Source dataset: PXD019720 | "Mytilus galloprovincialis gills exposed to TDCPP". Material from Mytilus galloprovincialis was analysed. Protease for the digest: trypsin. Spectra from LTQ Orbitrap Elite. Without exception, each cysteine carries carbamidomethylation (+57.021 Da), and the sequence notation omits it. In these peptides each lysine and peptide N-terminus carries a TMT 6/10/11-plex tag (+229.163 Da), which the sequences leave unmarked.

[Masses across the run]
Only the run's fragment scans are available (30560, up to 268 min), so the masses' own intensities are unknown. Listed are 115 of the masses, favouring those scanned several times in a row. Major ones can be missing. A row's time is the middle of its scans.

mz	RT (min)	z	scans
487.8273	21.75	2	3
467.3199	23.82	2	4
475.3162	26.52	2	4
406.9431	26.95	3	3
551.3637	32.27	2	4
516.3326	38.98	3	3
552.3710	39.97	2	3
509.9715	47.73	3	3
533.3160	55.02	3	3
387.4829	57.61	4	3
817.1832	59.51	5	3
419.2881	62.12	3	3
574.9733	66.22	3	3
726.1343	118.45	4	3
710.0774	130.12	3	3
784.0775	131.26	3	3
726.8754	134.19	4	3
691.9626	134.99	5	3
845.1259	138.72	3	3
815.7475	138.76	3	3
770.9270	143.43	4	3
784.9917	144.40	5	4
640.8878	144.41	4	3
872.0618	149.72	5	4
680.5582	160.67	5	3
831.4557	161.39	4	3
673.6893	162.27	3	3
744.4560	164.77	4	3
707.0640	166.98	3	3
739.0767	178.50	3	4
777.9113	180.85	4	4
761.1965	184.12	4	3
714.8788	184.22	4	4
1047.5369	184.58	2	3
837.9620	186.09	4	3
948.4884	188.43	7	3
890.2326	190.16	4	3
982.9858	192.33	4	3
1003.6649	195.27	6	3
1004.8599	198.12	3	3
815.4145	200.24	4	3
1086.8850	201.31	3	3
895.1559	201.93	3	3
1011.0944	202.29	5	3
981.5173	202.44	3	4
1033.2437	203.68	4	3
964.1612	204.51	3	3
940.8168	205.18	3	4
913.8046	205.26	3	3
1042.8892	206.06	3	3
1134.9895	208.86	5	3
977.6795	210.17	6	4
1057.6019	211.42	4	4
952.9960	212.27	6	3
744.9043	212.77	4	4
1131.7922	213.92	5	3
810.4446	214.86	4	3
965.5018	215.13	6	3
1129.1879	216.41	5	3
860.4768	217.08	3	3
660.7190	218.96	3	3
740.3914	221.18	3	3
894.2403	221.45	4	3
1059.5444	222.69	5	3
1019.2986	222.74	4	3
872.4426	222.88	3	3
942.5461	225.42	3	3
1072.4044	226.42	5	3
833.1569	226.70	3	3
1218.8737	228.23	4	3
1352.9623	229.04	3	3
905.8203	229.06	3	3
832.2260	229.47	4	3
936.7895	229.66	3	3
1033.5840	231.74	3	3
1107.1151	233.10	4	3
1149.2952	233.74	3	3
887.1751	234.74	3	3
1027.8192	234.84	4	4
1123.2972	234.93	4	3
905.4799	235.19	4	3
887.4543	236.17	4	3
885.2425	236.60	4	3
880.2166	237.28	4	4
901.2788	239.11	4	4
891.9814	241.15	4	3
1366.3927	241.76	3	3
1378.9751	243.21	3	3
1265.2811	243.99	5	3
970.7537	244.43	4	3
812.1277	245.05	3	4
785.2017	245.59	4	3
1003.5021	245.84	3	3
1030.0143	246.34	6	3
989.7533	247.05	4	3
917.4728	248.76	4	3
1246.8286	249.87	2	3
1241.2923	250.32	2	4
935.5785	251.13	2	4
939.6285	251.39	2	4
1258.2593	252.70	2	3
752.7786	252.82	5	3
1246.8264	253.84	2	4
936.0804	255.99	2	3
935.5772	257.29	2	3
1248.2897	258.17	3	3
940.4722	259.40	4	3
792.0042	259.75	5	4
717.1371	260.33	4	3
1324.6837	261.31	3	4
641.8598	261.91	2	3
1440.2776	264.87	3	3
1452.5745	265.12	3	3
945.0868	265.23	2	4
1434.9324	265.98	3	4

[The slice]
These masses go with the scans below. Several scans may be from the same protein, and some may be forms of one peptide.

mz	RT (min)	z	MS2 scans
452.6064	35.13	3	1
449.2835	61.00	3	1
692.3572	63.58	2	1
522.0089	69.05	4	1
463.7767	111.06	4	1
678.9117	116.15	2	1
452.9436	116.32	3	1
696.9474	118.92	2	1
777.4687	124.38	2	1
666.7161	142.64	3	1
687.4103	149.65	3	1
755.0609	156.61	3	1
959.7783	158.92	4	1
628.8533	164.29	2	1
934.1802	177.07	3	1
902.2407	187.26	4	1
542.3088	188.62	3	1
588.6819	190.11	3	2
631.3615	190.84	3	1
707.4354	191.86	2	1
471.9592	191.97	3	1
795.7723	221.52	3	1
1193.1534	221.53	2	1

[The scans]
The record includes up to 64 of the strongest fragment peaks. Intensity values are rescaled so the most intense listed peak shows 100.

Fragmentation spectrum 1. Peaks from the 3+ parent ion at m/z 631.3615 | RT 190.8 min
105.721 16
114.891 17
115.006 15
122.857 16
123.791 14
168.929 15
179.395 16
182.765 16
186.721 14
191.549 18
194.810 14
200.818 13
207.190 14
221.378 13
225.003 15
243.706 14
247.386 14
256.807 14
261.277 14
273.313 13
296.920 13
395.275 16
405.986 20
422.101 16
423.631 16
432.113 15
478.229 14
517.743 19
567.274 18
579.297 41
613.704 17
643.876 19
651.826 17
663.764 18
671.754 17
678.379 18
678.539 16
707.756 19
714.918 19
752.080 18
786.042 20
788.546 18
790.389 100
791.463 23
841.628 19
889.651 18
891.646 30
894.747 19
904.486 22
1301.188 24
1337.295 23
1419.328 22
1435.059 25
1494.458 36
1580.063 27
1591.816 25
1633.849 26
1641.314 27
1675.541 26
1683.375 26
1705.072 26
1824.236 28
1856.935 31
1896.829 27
Explained peaks:
y6+	678.379
y7+ +L	791.463
b3+ +DYA	579.297
b5+ +PN	790.389
Best match: DYAPNIVVLITTSTR
Confidence in the match: probable
Alternative assignments: nothing close

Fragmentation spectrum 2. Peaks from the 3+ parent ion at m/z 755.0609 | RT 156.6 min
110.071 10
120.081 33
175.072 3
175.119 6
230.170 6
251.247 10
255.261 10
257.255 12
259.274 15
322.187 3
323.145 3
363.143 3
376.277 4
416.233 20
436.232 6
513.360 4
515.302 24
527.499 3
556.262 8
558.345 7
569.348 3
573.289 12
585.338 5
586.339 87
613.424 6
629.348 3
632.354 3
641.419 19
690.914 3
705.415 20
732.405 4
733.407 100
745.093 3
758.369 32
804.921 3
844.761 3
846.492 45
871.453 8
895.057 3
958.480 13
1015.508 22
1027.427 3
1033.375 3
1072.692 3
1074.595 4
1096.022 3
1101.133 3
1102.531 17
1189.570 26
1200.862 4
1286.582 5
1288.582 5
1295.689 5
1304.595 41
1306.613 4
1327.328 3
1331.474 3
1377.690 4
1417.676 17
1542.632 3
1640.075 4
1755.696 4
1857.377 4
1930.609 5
Explained peaks:
y1+ +R	175.119
y2+ +F	322.187
y3+ +N	436.232
y4+ +H	573.289
y6+ +GQ	758.369
y7+ +I	871.453
y8+ +S	958.480
y9+ +G	1015.508
y10+ +S	1102.531
y11+ +S	1189.570
y12+ +D	1304.595
y13+ +I	1417.676
b2+ +AD	416.233
b3+ +V	515.302
b4+ +A	586.339
b5+ +F	733.407
b6+ +L	846.492
b8+ +ID	1074.595
y4-NH3+	556.262
y12-H2O+	1286.582
a4+	558.345
a5+	705.415
SS internal	175.072
GQH internal	323.145
imm. H	110.071
imm. F	120.081
intact tag	230.170
Best match: ADVAFLIDSSGSIGQHNFR
Confidence in the match: secure
Alternative assignments: nothing close

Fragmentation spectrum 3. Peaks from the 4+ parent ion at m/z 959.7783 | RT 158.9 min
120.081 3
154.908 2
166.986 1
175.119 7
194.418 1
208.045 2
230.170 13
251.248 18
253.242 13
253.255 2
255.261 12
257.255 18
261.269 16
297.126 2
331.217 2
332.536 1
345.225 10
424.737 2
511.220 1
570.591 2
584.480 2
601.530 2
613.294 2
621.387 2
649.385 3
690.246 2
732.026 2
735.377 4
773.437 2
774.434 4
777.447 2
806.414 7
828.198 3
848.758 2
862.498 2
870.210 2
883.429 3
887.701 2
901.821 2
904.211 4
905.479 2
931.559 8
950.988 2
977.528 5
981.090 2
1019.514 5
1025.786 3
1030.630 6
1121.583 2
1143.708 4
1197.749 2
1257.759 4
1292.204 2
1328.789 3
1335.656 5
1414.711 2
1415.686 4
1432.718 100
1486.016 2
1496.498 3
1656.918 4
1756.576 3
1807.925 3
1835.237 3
Explained peaks:
y1+ +R	175.119
y3+ +AV	345.225
y7+	735.377
y8+ +A	806.414
y9+ +V	905.479
y10+ +N	1019.514
y14+	1335.656
y15+ +P	1432.718
b1+ +T	331.217
b4+ +KQD	931.559
b5+ +V	1030.630
b6+ +L	1143.708
b7+ +N	1257.759
b8+ +A	1328.789
b11+ +VDN	1656.918
y15-H2O+	1414.711
y15-NH3+	1415.686
QYK internal	649.385
imm. F	120.081
intact tag	230.170
Best match: TKQDVLNAVDNVQYKPGGTTNVAGAFDAVR
Confidence in the match: secure
Alternative assignments: nothing close

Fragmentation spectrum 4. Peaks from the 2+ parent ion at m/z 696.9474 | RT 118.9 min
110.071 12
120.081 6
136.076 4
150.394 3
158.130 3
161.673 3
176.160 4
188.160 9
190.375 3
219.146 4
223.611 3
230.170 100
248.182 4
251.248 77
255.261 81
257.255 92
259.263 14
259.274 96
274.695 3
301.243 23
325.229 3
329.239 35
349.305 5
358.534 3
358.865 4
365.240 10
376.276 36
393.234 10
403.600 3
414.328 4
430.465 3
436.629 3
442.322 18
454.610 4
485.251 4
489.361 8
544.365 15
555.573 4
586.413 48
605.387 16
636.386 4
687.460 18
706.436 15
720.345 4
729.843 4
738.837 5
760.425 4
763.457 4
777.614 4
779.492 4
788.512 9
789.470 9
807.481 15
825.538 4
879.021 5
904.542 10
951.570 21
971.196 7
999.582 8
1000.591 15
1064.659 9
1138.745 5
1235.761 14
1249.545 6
Explained peaks:
y1+ +K	376.276
y2+ +I	489.361
y3+ +P	586.413
y4+ +T	687.460
y5+ +T	788.512
y6+ +Y	951.570
y7+ +I	1064.659
b1+ +V	329.239
b2+ +I	442.322
b3+ +Y	605.387
b4+ +T	706.436
b5+ +T	807.481
b6+ +P	904.542
b5-H2O+	789.470
a1+	301.243
a2+	414.328
a5+	779.492
imm. Y	136.076
intact tag	230.170
Best match: VIYTTPIK
Confidence in the match: secure
Alternative assignments: nothing close

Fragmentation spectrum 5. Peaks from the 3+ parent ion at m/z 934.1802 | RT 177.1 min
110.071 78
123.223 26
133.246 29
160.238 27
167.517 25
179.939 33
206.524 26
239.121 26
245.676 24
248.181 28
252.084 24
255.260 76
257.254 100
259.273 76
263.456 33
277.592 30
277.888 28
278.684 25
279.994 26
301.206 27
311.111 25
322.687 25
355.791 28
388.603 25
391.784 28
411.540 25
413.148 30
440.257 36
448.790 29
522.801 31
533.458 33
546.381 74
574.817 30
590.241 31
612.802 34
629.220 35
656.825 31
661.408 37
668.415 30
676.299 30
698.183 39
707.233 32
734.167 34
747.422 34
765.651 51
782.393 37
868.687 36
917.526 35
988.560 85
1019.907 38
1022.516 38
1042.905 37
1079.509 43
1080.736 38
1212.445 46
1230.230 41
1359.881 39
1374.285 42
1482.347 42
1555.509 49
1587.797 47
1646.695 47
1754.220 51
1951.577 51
Explained peaks:
y3+ +GIK	546.381
y4+ +D	661.408
b4+	747.422
b6+ +IG	917.526
b7+ +A	988.560
imm. H	110.071
Best match: IEFQIGAHSTTADIQNAIDGIK
Confidence in the match: uncertain
Alternative assignments: nothing close

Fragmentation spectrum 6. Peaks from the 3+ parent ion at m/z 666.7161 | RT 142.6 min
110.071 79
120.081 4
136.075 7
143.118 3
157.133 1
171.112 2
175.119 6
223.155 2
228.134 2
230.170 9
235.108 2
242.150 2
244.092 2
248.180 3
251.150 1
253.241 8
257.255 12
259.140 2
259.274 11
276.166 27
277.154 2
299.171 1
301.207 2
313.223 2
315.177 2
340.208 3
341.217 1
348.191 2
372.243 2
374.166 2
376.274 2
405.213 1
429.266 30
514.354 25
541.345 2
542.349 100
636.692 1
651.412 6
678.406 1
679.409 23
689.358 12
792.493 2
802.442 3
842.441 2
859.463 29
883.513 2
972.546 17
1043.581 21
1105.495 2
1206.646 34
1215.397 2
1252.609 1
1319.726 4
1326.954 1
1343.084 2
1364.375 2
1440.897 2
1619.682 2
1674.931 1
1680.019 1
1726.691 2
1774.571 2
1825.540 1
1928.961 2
Explained peaks:
y1+ +R	175.119
y2+ +T	276.166
y6+	689.358
y7+ +I	802.442
y8+ +G	859.463
y9+ +I	972.546
y10+ +A	1043.581
y11+ +Y	1206.646
y12+ +I	1319.726
b1+ +A	301.207
b2+ +A	372.243
b3+ +G	429.266
b4+ +I	542.349
b5+ +H	679.409
b5++	340.208
b6+ +I	792.493
y2-NH3+	259.140
y3-NH3+	374.166
y8-NH3+	842.441
a4+	514.354
a5+	651.412
GI-CO internal	143.118
GI internal	171.112
IH-CO internal	223.155
GIG internal	228.134
YA internal	235.108
LQ internal	242.150
QD internal	244.092
IH internal	251.150
IY internal	277.154
GLQ internal	299.171
IGIG internal	341.217
IYA internal	348.191
YAIG internal	405.213
imm. H	110.071
imm. Y	136.075
intact tag	230.170
Best match: AAGIHIYAIGIGLQDTR
Confidence in the match: secure
Alternative assignments: nothing close

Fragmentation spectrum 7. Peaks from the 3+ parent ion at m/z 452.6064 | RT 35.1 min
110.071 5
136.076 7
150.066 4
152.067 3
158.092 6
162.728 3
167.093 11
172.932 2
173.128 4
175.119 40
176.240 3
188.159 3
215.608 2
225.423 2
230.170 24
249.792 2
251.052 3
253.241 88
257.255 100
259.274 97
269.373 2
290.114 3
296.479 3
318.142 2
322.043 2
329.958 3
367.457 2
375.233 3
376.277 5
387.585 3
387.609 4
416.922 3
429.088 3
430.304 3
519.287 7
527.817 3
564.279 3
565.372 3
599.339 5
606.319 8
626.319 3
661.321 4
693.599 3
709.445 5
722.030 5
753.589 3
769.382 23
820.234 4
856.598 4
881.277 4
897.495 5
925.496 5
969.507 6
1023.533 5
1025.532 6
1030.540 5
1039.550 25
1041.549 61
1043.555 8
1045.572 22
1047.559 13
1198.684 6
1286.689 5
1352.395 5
Explained peaks:
y1+ +R	175.119
y3+ +TV	375.233
y5+ +GS	519.287
y6+ +S	606.319
y7+ +Y	769.382
y1-NH3+	158.092
imm. Y	136.076
intact tag	230.170
Best match: KYSGSTVR
Confidence in the match: probable
Alternative assignments: nothing close

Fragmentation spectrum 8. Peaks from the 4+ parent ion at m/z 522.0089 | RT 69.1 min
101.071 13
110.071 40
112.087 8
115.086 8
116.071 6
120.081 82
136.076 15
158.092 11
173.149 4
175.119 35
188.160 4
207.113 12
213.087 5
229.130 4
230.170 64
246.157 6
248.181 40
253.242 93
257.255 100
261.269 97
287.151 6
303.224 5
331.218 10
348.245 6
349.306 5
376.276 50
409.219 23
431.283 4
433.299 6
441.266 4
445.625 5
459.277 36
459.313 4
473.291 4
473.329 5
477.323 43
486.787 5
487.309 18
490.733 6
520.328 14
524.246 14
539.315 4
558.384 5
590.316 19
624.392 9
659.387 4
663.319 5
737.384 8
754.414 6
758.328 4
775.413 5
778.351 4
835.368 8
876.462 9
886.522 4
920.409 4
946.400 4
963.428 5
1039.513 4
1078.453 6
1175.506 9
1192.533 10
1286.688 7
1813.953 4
Explained peaks:
y1+ +R	175.119
y2+ +A	246.157
y3+ +Y	409.219
y4+ +D	524.246
y8++	490.733
y10+ +PD	1192.533
b1+ +T	331.218
b2+ +Q	459.277
b3+ +M	590.316
b4+ +F	737.384
y1-NH3+	158.092
y2-NH3+	229.130
y5-NH3+	663.319
y6-NH3+	778.351
y7-NH3+	835.368
y8-NH3+	963.428
y9-NH3+	1078.453
y10-NH3+	1175.506
b2-H2O+	441.266
b5-NH3+	876.462
a1+	303.224
a2+	431.283
imm. Q	101.071
imm. R-NH3	112.087
imm. F	120.081
imm. Y	136.076
intact tag	230.170
Best match: TQMFRPDQGDRDYAR
Confidence in the match: secure
Alternative assignments: nothing close

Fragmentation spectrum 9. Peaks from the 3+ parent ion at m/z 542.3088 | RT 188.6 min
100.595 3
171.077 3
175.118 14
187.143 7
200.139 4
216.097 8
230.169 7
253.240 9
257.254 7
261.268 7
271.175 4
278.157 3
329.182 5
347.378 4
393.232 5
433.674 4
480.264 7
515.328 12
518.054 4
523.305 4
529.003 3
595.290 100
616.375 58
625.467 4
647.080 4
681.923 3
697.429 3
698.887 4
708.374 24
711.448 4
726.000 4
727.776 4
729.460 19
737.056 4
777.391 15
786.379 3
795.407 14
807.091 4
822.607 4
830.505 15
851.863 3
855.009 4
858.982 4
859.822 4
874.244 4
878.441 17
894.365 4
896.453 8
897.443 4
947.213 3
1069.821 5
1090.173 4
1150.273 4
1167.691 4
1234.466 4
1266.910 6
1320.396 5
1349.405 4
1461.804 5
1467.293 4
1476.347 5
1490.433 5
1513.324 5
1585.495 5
Explained peaks:
y1+ +R	175.118
y4+ +NLL	515.328
y5+ +T	616.375
y6+ +L	729.460
y7+ +T	830.505
b1+ +Y	393.232
b2+ +S	480.264
b3+ +D	595.290
b4+ +L	708.374
b5+ +S	795.407
b6+ +T	896.453
y2-NH3+	271.175
y6-H2O+	711.448
b5-H2O+	777.391
b6-H2O+	878.441
TN internal	216.097
LTN internal	329.182
intact tag	230.169
Best match: YSDLSTLTNLLR
Confidence in the match: secure
Alternative assignments: nothing close

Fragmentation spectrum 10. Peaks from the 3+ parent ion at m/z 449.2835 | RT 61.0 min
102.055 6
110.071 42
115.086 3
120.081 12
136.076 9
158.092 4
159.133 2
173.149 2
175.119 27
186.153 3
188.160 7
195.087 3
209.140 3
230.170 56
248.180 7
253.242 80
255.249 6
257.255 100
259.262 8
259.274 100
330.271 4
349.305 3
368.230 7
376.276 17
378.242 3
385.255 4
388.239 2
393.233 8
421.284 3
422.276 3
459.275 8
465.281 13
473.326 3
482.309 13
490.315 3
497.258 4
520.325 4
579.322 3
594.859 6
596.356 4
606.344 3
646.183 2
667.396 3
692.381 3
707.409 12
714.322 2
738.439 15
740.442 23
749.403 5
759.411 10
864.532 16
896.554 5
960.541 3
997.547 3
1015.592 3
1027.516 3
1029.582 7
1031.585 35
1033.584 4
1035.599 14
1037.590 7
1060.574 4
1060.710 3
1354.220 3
Explained peaks:
y1+ +R	175.119
y3+ +PL	385.255
y4+ +P	482.309
y5+ +N	596.356
y6+ +Y	759.411
b3+ +KYN	864.532
y1-NH3+	158.092
y3-NH3+	368.230
y4-NH3+	465.281
y5-NH3+	579.322
imm. Y	136.076
intact tag	230.170
Best match: KYNPPLR
Confidence in the match: probable
Alternative assignments: nothing close

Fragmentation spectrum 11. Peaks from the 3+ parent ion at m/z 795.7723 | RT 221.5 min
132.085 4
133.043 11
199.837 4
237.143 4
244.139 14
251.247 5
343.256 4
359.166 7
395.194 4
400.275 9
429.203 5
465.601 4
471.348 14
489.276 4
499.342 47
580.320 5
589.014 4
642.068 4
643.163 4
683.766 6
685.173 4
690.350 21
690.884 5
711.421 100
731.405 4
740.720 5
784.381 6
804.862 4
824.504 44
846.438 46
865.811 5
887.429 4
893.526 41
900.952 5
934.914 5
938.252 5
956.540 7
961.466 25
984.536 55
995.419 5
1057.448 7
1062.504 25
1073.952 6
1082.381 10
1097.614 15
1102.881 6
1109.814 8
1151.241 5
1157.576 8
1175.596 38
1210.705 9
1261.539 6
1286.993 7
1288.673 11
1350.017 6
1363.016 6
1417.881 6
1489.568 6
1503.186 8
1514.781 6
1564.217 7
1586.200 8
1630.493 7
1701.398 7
Explained peaks:
y4+	489.276
y6+ +SN	690.350
y8+ +GV	846.438
y9+ +D	961.466
y10+ +T	1062.504
y11+ +L	1175.596
y12+ +I	1288.673
b1+ +L	343.256
b2+ +G	400.275
b3+ +V	499.342
b5+ +PD	711.421
b6+ +I	824.504
b7+ +C	984.536
b8+ +L	1097.614
b9+ +I	1210.705
y2-H2O+	244.139
y3-NH3+	359.166
y11-H2O+	1157.576
a3+	471.348
a7+	956.540
imm. C(cam)	133.043
Best match: LGVPDICLILTDGVSNINSR
Confidence in the match: secure
Alternative assignments: nothing close

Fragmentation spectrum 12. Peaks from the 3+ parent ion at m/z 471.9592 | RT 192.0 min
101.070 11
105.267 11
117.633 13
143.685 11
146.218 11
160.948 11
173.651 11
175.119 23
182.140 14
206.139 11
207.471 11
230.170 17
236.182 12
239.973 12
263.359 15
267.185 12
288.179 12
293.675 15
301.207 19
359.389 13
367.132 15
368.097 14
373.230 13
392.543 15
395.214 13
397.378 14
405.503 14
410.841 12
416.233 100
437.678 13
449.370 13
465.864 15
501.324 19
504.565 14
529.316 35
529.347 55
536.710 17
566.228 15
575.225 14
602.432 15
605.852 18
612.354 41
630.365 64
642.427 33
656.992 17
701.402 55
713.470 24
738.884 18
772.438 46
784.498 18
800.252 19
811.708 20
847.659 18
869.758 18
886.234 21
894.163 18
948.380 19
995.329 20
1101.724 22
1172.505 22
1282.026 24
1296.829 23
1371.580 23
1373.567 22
Explained peaks:
y1+ +R	175.119
y4+ +QLL	529.347
y5+ +L	642.427
y6+ +A	713.470
y7+ +A	784.498
b1+ +A	301.207
b2+ +D	416.233
b3+ +L	529.316
b4+ +T	630.365
b5+ +A	701.402
b6+ +A	772.438
b4-H2O+	612.354
a3+	501.324
imm. Q	101.070
intact tag	230.170
Best match: ADLTAALQLLR
Confidence in the match: secure
Alternative assignments: nothing close

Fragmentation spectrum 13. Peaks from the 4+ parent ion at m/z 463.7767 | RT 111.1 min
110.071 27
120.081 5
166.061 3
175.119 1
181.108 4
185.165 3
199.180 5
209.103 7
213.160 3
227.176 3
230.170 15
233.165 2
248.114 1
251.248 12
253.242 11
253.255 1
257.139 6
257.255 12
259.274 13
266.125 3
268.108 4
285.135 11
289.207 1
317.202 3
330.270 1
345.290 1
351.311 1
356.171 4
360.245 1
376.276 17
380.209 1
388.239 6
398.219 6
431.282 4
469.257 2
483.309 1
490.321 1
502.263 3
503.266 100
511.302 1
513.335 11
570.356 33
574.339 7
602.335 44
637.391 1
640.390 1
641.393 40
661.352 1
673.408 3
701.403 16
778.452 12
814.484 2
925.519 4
Explained peaks:
y1+ +K	376.276
y2+ +H	513.335
y3+ +G	570.356
y4+ +A	641.393
y5+ +H	778.452
y6+ +F	925.519
b1+ +S	317.202
b2+ +A	388.239
b3+ +D	503.266
b4+ +V	602.335
b5+ +V	701.403
b6+ +I	814.484
a1+	289.207
a2+	360.245
a4+	574.339
a5+	673.408
HA-CO internal	181.108
VI-CO internal	185.165
IL-CO internal	199.180
HA internal	209.103
VI internal	213.160
IL internal	227.176
FH-CO internal	257.139
HAG internal	266.125
FH internal	285.135
FHA internal	356.171
LFH internal	398.219
LFHA internal	469.257
ILFH internal	511.302
imm. H	110.071
imm. F	120.081
intact tag	230.170
Best match: SADVVILFHAGHK
Confidence in the match: secure
Alternative assignments: nothing close

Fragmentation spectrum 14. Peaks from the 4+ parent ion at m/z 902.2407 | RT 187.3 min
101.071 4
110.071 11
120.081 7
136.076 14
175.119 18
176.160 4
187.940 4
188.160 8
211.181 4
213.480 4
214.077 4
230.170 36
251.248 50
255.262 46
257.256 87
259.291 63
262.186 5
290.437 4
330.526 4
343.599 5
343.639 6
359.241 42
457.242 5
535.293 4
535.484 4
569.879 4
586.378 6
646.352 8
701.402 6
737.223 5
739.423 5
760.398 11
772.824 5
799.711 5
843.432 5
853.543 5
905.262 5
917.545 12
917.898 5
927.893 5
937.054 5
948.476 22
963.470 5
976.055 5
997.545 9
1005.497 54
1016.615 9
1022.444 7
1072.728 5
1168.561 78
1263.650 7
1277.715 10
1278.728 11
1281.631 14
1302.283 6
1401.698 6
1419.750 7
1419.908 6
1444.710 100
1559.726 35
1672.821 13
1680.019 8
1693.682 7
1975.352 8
Explained peaks:
y1+ +R	175.119
y3+ +AI	359.241
y6+ +TAD	646.352
y7+ +N	760.398
y9+ +ST	948.476
y10+ +G	1005.497
y11+ +Y	1168.561
y13+ +YI	1444.710
y14+ +D	1559.726
y15+ +I	1672.821
b4+	917.545
b5+ +V	1016.615
y4-NH3+	457.242
y8-H2O+	843.432
IDK internal	586.378
DKID internal	701.402
imm. F	120.081
imm. Y	136.076
intact tag	230.170
Best match: TKNDVFNAIDKIDYIYGSTNTADAIR
Confidence in the match: secure
Alternative assignments: nothing close

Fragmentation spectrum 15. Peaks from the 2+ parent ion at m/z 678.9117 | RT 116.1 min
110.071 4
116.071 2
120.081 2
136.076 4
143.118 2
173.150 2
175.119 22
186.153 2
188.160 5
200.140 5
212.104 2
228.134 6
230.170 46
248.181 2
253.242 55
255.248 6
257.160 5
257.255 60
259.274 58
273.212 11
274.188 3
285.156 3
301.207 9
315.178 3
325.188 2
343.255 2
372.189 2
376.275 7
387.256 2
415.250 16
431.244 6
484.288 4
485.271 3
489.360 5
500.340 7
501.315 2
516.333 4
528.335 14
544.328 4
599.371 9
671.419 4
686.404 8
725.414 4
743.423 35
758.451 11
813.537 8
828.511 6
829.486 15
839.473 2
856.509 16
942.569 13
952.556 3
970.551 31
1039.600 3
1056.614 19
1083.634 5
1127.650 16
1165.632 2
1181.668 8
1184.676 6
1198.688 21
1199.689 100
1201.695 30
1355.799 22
Explained peaks:
y1+ +R	175.119
y2+ +V	274.188
y4+ +NI	501.315
y6+ +GI	671.419
y7+ +S	758.451
y8+ +A	829.486
y9+ +L	942.569
y10+ +N	1056.614
b1+ +A	301.207
b2+ +N	415.250
b3+ +L	528.335
b4+ +A	599.371
b5+ +S	686.404
b6+ +G	743.423
b7+ +I	856.509
b8+ +N	970.551
b9+ +I	1083.634
y2-NH3+	257.160
y4-NH3+	484.288
b6-H2O+	725.414
b7-NH3+	839.473
a1+	273.212
a2+	387.256
a3+	500.340
a7+	828.511
GIN internal	285.156
SGIN internal	372.189
intact tag	230.170
Best match: ANLASGINIVR
Confidence in the match: secure
Alternative assignments: nothing close

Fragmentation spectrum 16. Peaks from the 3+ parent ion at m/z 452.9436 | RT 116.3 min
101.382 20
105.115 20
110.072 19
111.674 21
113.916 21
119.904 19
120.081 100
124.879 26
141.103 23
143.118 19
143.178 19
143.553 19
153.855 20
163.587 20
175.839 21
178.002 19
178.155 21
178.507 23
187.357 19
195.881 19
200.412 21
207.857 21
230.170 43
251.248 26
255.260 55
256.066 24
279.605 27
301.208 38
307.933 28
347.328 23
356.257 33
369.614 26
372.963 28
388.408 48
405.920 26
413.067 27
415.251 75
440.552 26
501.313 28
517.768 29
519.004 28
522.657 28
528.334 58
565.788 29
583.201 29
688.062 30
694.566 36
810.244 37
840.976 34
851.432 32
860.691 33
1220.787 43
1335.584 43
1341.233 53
The same neutral mass as scan 15, at another charge and at about the same time. Recurring here: that scan's b1+, b2+, b3+ and y4+.
Explained peaks:
y4+	501.313
b1+ +A	301.208
b2+ +N	415.251
b3+ +L	528.334
intact tag	230.170
Best match: ANLASGINIVR
Confidence in the match: probable
Alternative assignments: nothing close

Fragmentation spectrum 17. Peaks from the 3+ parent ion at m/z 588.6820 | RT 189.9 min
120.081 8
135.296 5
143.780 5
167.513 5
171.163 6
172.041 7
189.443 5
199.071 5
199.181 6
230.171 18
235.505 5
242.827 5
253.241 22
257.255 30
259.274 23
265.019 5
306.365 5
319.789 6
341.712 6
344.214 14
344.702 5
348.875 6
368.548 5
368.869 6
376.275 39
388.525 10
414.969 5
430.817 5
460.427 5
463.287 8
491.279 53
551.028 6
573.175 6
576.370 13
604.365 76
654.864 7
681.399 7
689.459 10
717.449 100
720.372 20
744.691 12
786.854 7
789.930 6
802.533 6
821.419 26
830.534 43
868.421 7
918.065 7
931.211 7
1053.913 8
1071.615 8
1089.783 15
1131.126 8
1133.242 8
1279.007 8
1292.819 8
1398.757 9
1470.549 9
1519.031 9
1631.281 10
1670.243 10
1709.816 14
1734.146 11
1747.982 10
Explained peaks:
y1+ +K	376.275
y4+ +DND	720.372
y5+ +T	821.419
b1+ +N	344.214
b2+ +F	491.279
b3+ +I	604.365
b4+ +L	717.449
b5+ +L	830.534
a2+	463.287
a3+	576.370
a4+	689.459
a5+	802.533
imm. F	120.081
intact tag	230.171
Best match: NFILLLTDNDK
Confidence in the match: secure
Alternative assignments: nothing close

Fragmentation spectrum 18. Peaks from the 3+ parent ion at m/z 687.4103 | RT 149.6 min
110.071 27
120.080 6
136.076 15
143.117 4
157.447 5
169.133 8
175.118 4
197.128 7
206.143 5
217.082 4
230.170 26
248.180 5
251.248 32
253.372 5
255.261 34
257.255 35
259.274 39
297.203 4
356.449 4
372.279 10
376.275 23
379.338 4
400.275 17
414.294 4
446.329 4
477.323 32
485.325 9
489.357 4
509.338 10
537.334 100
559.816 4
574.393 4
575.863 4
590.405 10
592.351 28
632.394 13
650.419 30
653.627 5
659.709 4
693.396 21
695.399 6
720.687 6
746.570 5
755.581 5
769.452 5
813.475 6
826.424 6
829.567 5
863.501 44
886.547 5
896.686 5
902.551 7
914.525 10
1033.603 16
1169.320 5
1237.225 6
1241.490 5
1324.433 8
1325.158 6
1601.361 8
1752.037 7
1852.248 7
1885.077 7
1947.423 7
Explained peaks:
y1+ +K	376.275
y2+ +T	477.323
y3+ +D	592.351
y4+ +T	693.396
y6+ +GL	863.501
y8+ +GI	1033.603
b2+ +GI	400.275
b3+ +H	537.334
b4+ +I	650.419
b5+ +Y	813.475
b6+ +T	914.525
a2+	372.279
a3+	509.338
TD internal	217.082
imm. H	110.071
imm. Y	136.076
intact tag	230.170
Best match: GIHIYTIGIGLTDTK
Confidence in the match: secure
Alternative assignments: nothing close
Probably mixed in: ALAFHPVEPVLLTASEDHTLK [z=4] - b3+ 485.325, y2+ 489.357, y3+ 590.405, b4+ 632.394, b5+ 769.452

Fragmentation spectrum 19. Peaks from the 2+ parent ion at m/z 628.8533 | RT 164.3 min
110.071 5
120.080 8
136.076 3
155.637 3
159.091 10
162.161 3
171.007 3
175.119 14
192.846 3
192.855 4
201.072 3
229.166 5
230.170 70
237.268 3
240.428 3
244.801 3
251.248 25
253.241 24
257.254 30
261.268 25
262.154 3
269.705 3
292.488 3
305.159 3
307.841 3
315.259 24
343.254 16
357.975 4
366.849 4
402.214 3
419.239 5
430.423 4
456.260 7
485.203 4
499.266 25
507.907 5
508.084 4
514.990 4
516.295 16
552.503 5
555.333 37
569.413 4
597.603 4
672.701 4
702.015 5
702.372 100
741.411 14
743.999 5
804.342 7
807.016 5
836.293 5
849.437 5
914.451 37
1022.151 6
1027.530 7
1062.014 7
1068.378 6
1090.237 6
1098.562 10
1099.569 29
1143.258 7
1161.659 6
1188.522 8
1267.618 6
Explained peaks:
y1+ +R	175.119
y3+ +PF	419.239
y4+ +P	516.295
y5+ +W	702.372
y7+ +PD	914.451
b1+ +I	343.254
b3+ +PD	555.333
b4+ +W	741.411
y2-NH3+	305.159
y3-NH3+	402.214
y4-NH3+	499.266
a1+	315.259
imm. F	120.080
imm. W	159.091
intact tag	230.170
Best match: IPDWPPFR
Confidence in the match: secure
Alternative assignments: nothing close

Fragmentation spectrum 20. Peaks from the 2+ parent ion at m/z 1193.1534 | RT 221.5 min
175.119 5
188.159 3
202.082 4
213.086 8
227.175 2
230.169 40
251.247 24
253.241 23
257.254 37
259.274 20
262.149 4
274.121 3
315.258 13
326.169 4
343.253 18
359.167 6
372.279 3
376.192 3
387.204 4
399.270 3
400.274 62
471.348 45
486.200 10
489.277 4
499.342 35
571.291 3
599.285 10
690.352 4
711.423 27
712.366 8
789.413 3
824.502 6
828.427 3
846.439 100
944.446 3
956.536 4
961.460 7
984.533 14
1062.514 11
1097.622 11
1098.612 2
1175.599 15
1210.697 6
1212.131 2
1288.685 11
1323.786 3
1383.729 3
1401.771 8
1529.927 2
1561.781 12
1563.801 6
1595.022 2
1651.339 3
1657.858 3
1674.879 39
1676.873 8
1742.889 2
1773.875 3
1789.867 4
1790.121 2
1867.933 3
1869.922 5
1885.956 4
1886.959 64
The same neutral mass as scan 11, in a different charge state and at about the same time. Shared peaks include scan 11's b9+, y4+, y6+, y8+, y9+, y10+, y11+ and y12+.
Explained peaks:
y1+ +R	175.119
y2+ +S	262.149
y3+ +N	376.192
y4+ +I	489.277
y6+ +SN	690.352
y7+ +V	789.413
y8+ +G	846.439
y9+ +D	961.460
y10+ +T	1062.514
y11+ +L	1175.599
y12+ +I	1288.685
y13+ +L	1401.771
y14+ +C	1561.781
y15+ +I	1674.879
y17+ +PD	1886.959
b1+ +L	343.253
b2+ +G	400.274
b3+ +V	499.342
b5+ +PD	711.423
b6+ +I	824.502
b7+ +C	984.533
b8+ +L	1097.622
b9+ +I	1210.697
b10+ +L	1323.786
y3-NH3+	359.167
y8-H2O+	828.427
y9-NH3+	944.446
y15-NH3+	1657.858
y17-NH3+	1869.922
a1+	315.258
a2+	372.279
a3+	471.348
a7+	956.536
SN internal	202.082
PD internal	213.086
LI internal	227.175
IC internal	274.121
PDI internal	326.169
ICL internal	387.204
PDIC internal	486.200
PDICL internal	599.285
PDICLI internal	712.366
intact tag	230.169
Best match: LGVPDICLILTDGVSNINSR
Confidence in the match: secure
Alternative assignments: nothing close

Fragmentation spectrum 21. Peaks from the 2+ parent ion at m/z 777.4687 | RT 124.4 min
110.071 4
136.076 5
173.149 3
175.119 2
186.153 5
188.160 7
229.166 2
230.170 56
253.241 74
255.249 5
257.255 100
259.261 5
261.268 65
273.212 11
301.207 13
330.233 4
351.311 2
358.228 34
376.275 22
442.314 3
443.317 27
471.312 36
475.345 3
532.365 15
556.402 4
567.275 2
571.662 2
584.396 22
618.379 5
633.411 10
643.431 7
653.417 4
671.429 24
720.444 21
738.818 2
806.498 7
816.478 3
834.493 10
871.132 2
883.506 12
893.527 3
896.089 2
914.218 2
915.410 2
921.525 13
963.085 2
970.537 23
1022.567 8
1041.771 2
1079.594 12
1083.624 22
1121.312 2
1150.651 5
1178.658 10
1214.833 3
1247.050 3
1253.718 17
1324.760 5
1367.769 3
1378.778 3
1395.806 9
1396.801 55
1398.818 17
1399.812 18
Explained peaks:
y1+ +K	376.275
y2+ +V	475.345
y3+ +G	532.365
y4+ +T	633.411
y5+ +S	720.444
y6+ +Y	883.506
y7+ +S	970.537
y8+ +L	1083.624
y10+ +GI	1253.718
b1+ +A	301.207
b2+ +G	358.228
b3+ +I	471.312
b4+ +L	584.396
b5+ +S	671.429
b6+ +Y	834.493
b7+ +S	921.525
b8+ +T	1022.567
b9+ +G	1079.594
b10+ +V	1178.658
b5-H2O+	653.417
b6-H2O+	816.478
a1+	273.212
a2+	330.233
a3+	443.317
a4+	556.402
a5+	643.431
a6+	806.498
a7+	893.527
imm. Y	136.076
intact tag	230.170
Best match: AGILSYSTGVK
Confidence in the match: secure
Alternative assignments: nothing close

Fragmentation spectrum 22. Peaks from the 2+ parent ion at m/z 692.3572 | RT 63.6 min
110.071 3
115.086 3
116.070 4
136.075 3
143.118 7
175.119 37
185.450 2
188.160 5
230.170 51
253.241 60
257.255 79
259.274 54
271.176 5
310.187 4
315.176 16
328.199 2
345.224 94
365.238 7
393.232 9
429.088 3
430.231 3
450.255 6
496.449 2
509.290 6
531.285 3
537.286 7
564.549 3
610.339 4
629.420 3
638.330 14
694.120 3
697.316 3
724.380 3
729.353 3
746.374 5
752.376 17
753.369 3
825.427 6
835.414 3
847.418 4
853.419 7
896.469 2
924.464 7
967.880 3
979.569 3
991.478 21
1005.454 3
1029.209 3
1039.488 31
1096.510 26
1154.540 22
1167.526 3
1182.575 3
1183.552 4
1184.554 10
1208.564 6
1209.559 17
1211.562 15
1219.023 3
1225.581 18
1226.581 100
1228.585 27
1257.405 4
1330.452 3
Explained peaks:
y1+ +R	175.119
y3+ +GL	345.224
y5+ +AD	531.285
y7+ +NT	746.374
y8+ +T	847.418
y10+ +GS	991.478
b1+ +Y	393.232
b2+ +G	450.255
b3+ +S	537.286
b4+ +T	638.330
b5+ +N	752.376
b6+ +T	853.419
b7+ +A	924.464
b8+ +D	1039.488
b9+ +G	1096.510
y2-NH3+	271.176
y3-NH3+	328.199
y7-NH3+	729.353
b6-H2O+	835.414
a1+	365.238
a3+	509.290
a4+	610.339
a5+	724.380
a6+	825.427
a7+	896.469
imm. Y	136.075
intact tag	230.170
Best match: YGSTNTADGLR
Confidence in the match: secure
Alternative assignments: nothing close

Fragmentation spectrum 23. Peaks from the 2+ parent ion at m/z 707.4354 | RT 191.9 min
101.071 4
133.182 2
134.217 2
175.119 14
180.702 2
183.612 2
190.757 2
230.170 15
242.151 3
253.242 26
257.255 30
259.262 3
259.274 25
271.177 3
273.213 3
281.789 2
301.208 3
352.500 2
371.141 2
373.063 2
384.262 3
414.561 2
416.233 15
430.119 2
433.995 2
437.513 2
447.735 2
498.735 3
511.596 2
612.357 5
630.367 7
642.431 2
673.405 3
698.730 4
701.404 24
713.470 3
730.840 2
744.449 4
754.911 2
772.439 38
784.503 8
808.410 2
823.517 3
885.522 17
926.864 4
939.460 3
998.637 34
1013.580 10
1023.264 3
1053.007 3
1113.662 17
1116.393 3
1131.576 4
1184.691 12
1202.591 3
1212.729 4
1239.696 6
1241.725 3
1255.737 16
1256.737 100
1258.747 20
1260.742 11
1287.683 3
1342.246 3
The same neutral mass as scan 12, at another charge and at about the same time. Shared peaks include that scan's b2+, b4+, b5+, b6+, y1+, y5+, y6+ and y7+.
Explained peaks:
y1+ +R	175.119
y5+	642.431
y6+ +A	713.470
y7+ +A	784.503
y9+ +LT	998.637
y10+ +D	1113.662
b1+ +A	301.208
b2+ +D	416.233
b4+ +LT	630.367
b5+ +A	701.404
b6+ +A	772.439
b7+ +L	885.522
b8+ +Q	1013.580
y2-NH3+	271.177
y3-NH3+	384.262
b4-H2O+	612.357
a1+	273.213
a5+	673.405
a6+	744.449
imm. Q	101.071
intact tag	230.170
Best match: ADLTAALQLLR
Confidence in the match: secure
Alternative assignments: nothing close

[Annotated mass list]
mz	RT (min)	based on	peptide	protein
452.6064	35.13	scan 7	KYSGSTVR	Collagen, type VI, alpha (A0A8B6H779)
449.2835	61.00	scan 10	KYNPPLR	Collagen, type VI, alpha (A0A8B6H779)
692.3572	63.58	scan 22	YGSTNTADGLR	Collagen, type VI, alpha (A0A8B6H779)
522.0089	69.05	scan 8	TQMFRPDQGDRDYAR	Collagen, type VI, alpha (A0A8B6H779)
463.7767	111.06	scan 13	SADVVILFHAGHK	Collagen, type VI, alpha (A0A8B6H779)
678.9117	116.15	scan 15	ANLASGINIVR	Collagen, type VI, alpha (A0A8B6H779)
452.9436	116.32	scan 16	ANLASGINIVR	Collagen, type VI, alpha (A0A8B6H779)
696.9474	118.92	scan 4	VIYTTPIK	ATP-dependent RNA helicase DOB1 (A0A8B6BZH3)
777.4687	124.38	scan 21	AGILSYSTGVK	Collagen, type VI, alpha (A0A8B6H779)
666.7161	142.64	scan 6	AAGIHIYAIGIGLQDTR	Collagen, type VI, alpha (A0A8B6H779)
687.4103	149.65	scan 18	GIHIYTIGIGLTDTK	Collagen, type VI, alpha (A0A8B6H779)
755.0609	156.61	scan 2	ADVAFLIDSSGSIGQHNFR	Collagen, type VI, alpha (A0A8B6H779)
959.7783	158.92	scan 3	TKQDVLNAVDNVQYKPGGTTNVAGAFDAVR	Collagen, type VI, alpha (A0A8B6H779)
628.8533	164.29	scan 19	IPDWPPFR	Collagen, type VI, alpha (A0A8B6H779)
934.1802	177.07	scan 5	IEFQIGAHSTTADIQNAIDGIK (uncertain)	Collagen, type VI, alpha (A0A8B6H779), if the peptide is right
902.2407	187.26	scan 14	TKNDVFNAIDKIDYIYGSTNTADAIR	Collagen, type VI, alpha (A0A8B6H779)
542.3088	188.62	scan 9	YSDLSTLTNLLR	Collagen, type VI, alpha (A0A8B6H779)
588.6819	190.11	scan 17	NFILLLTDNDK	Collagen, type VI, alpha (A0A8B6H779)
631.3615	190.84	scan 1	DYAPNIVVLITTSTR	Collagen, type VI, alpha (A0A8B6H779)
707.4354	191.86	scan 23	ADLTAALQLLR	Collagen, type VI, alpha (A0A8B6H779)
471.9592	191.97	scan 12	ADLTAALQLLR	Collagen, type VI, alpha (A0A8B6H779)
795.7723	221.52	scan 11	LGVPDICLILTDGVSNINSR	Collagen, type VI, alpha (A0A8B6H779)
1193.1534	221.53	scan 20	LGVPDICLILTDGVSNINSR	Collagen, type VI, alpha (A0A8B6H779)

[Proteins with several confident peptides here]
- Scans 1, 2, 3, 6, 7, 8, 9, 10, 11, 12, 13, 14, 15, 16, 17, 18, 19, 20, 21, 22 and 23: 18 peptides of Collagen, type VI, alpha (MGAL_10B022863, A0A8B6H779). These scans cover residues 316-326, 453-465, 536-546, 1631-1637, 1806-1817, 2599-2618, 2629-2645, 2780-2794, 2939-2946, 3176-3186, 4054-4083, 4246-4256, 4337-4351, 4468-4493, 4802-4812, 5324-5331, 5910-5924 and 6036-6054 of its 6443 residues. Scan 5 may belong here too.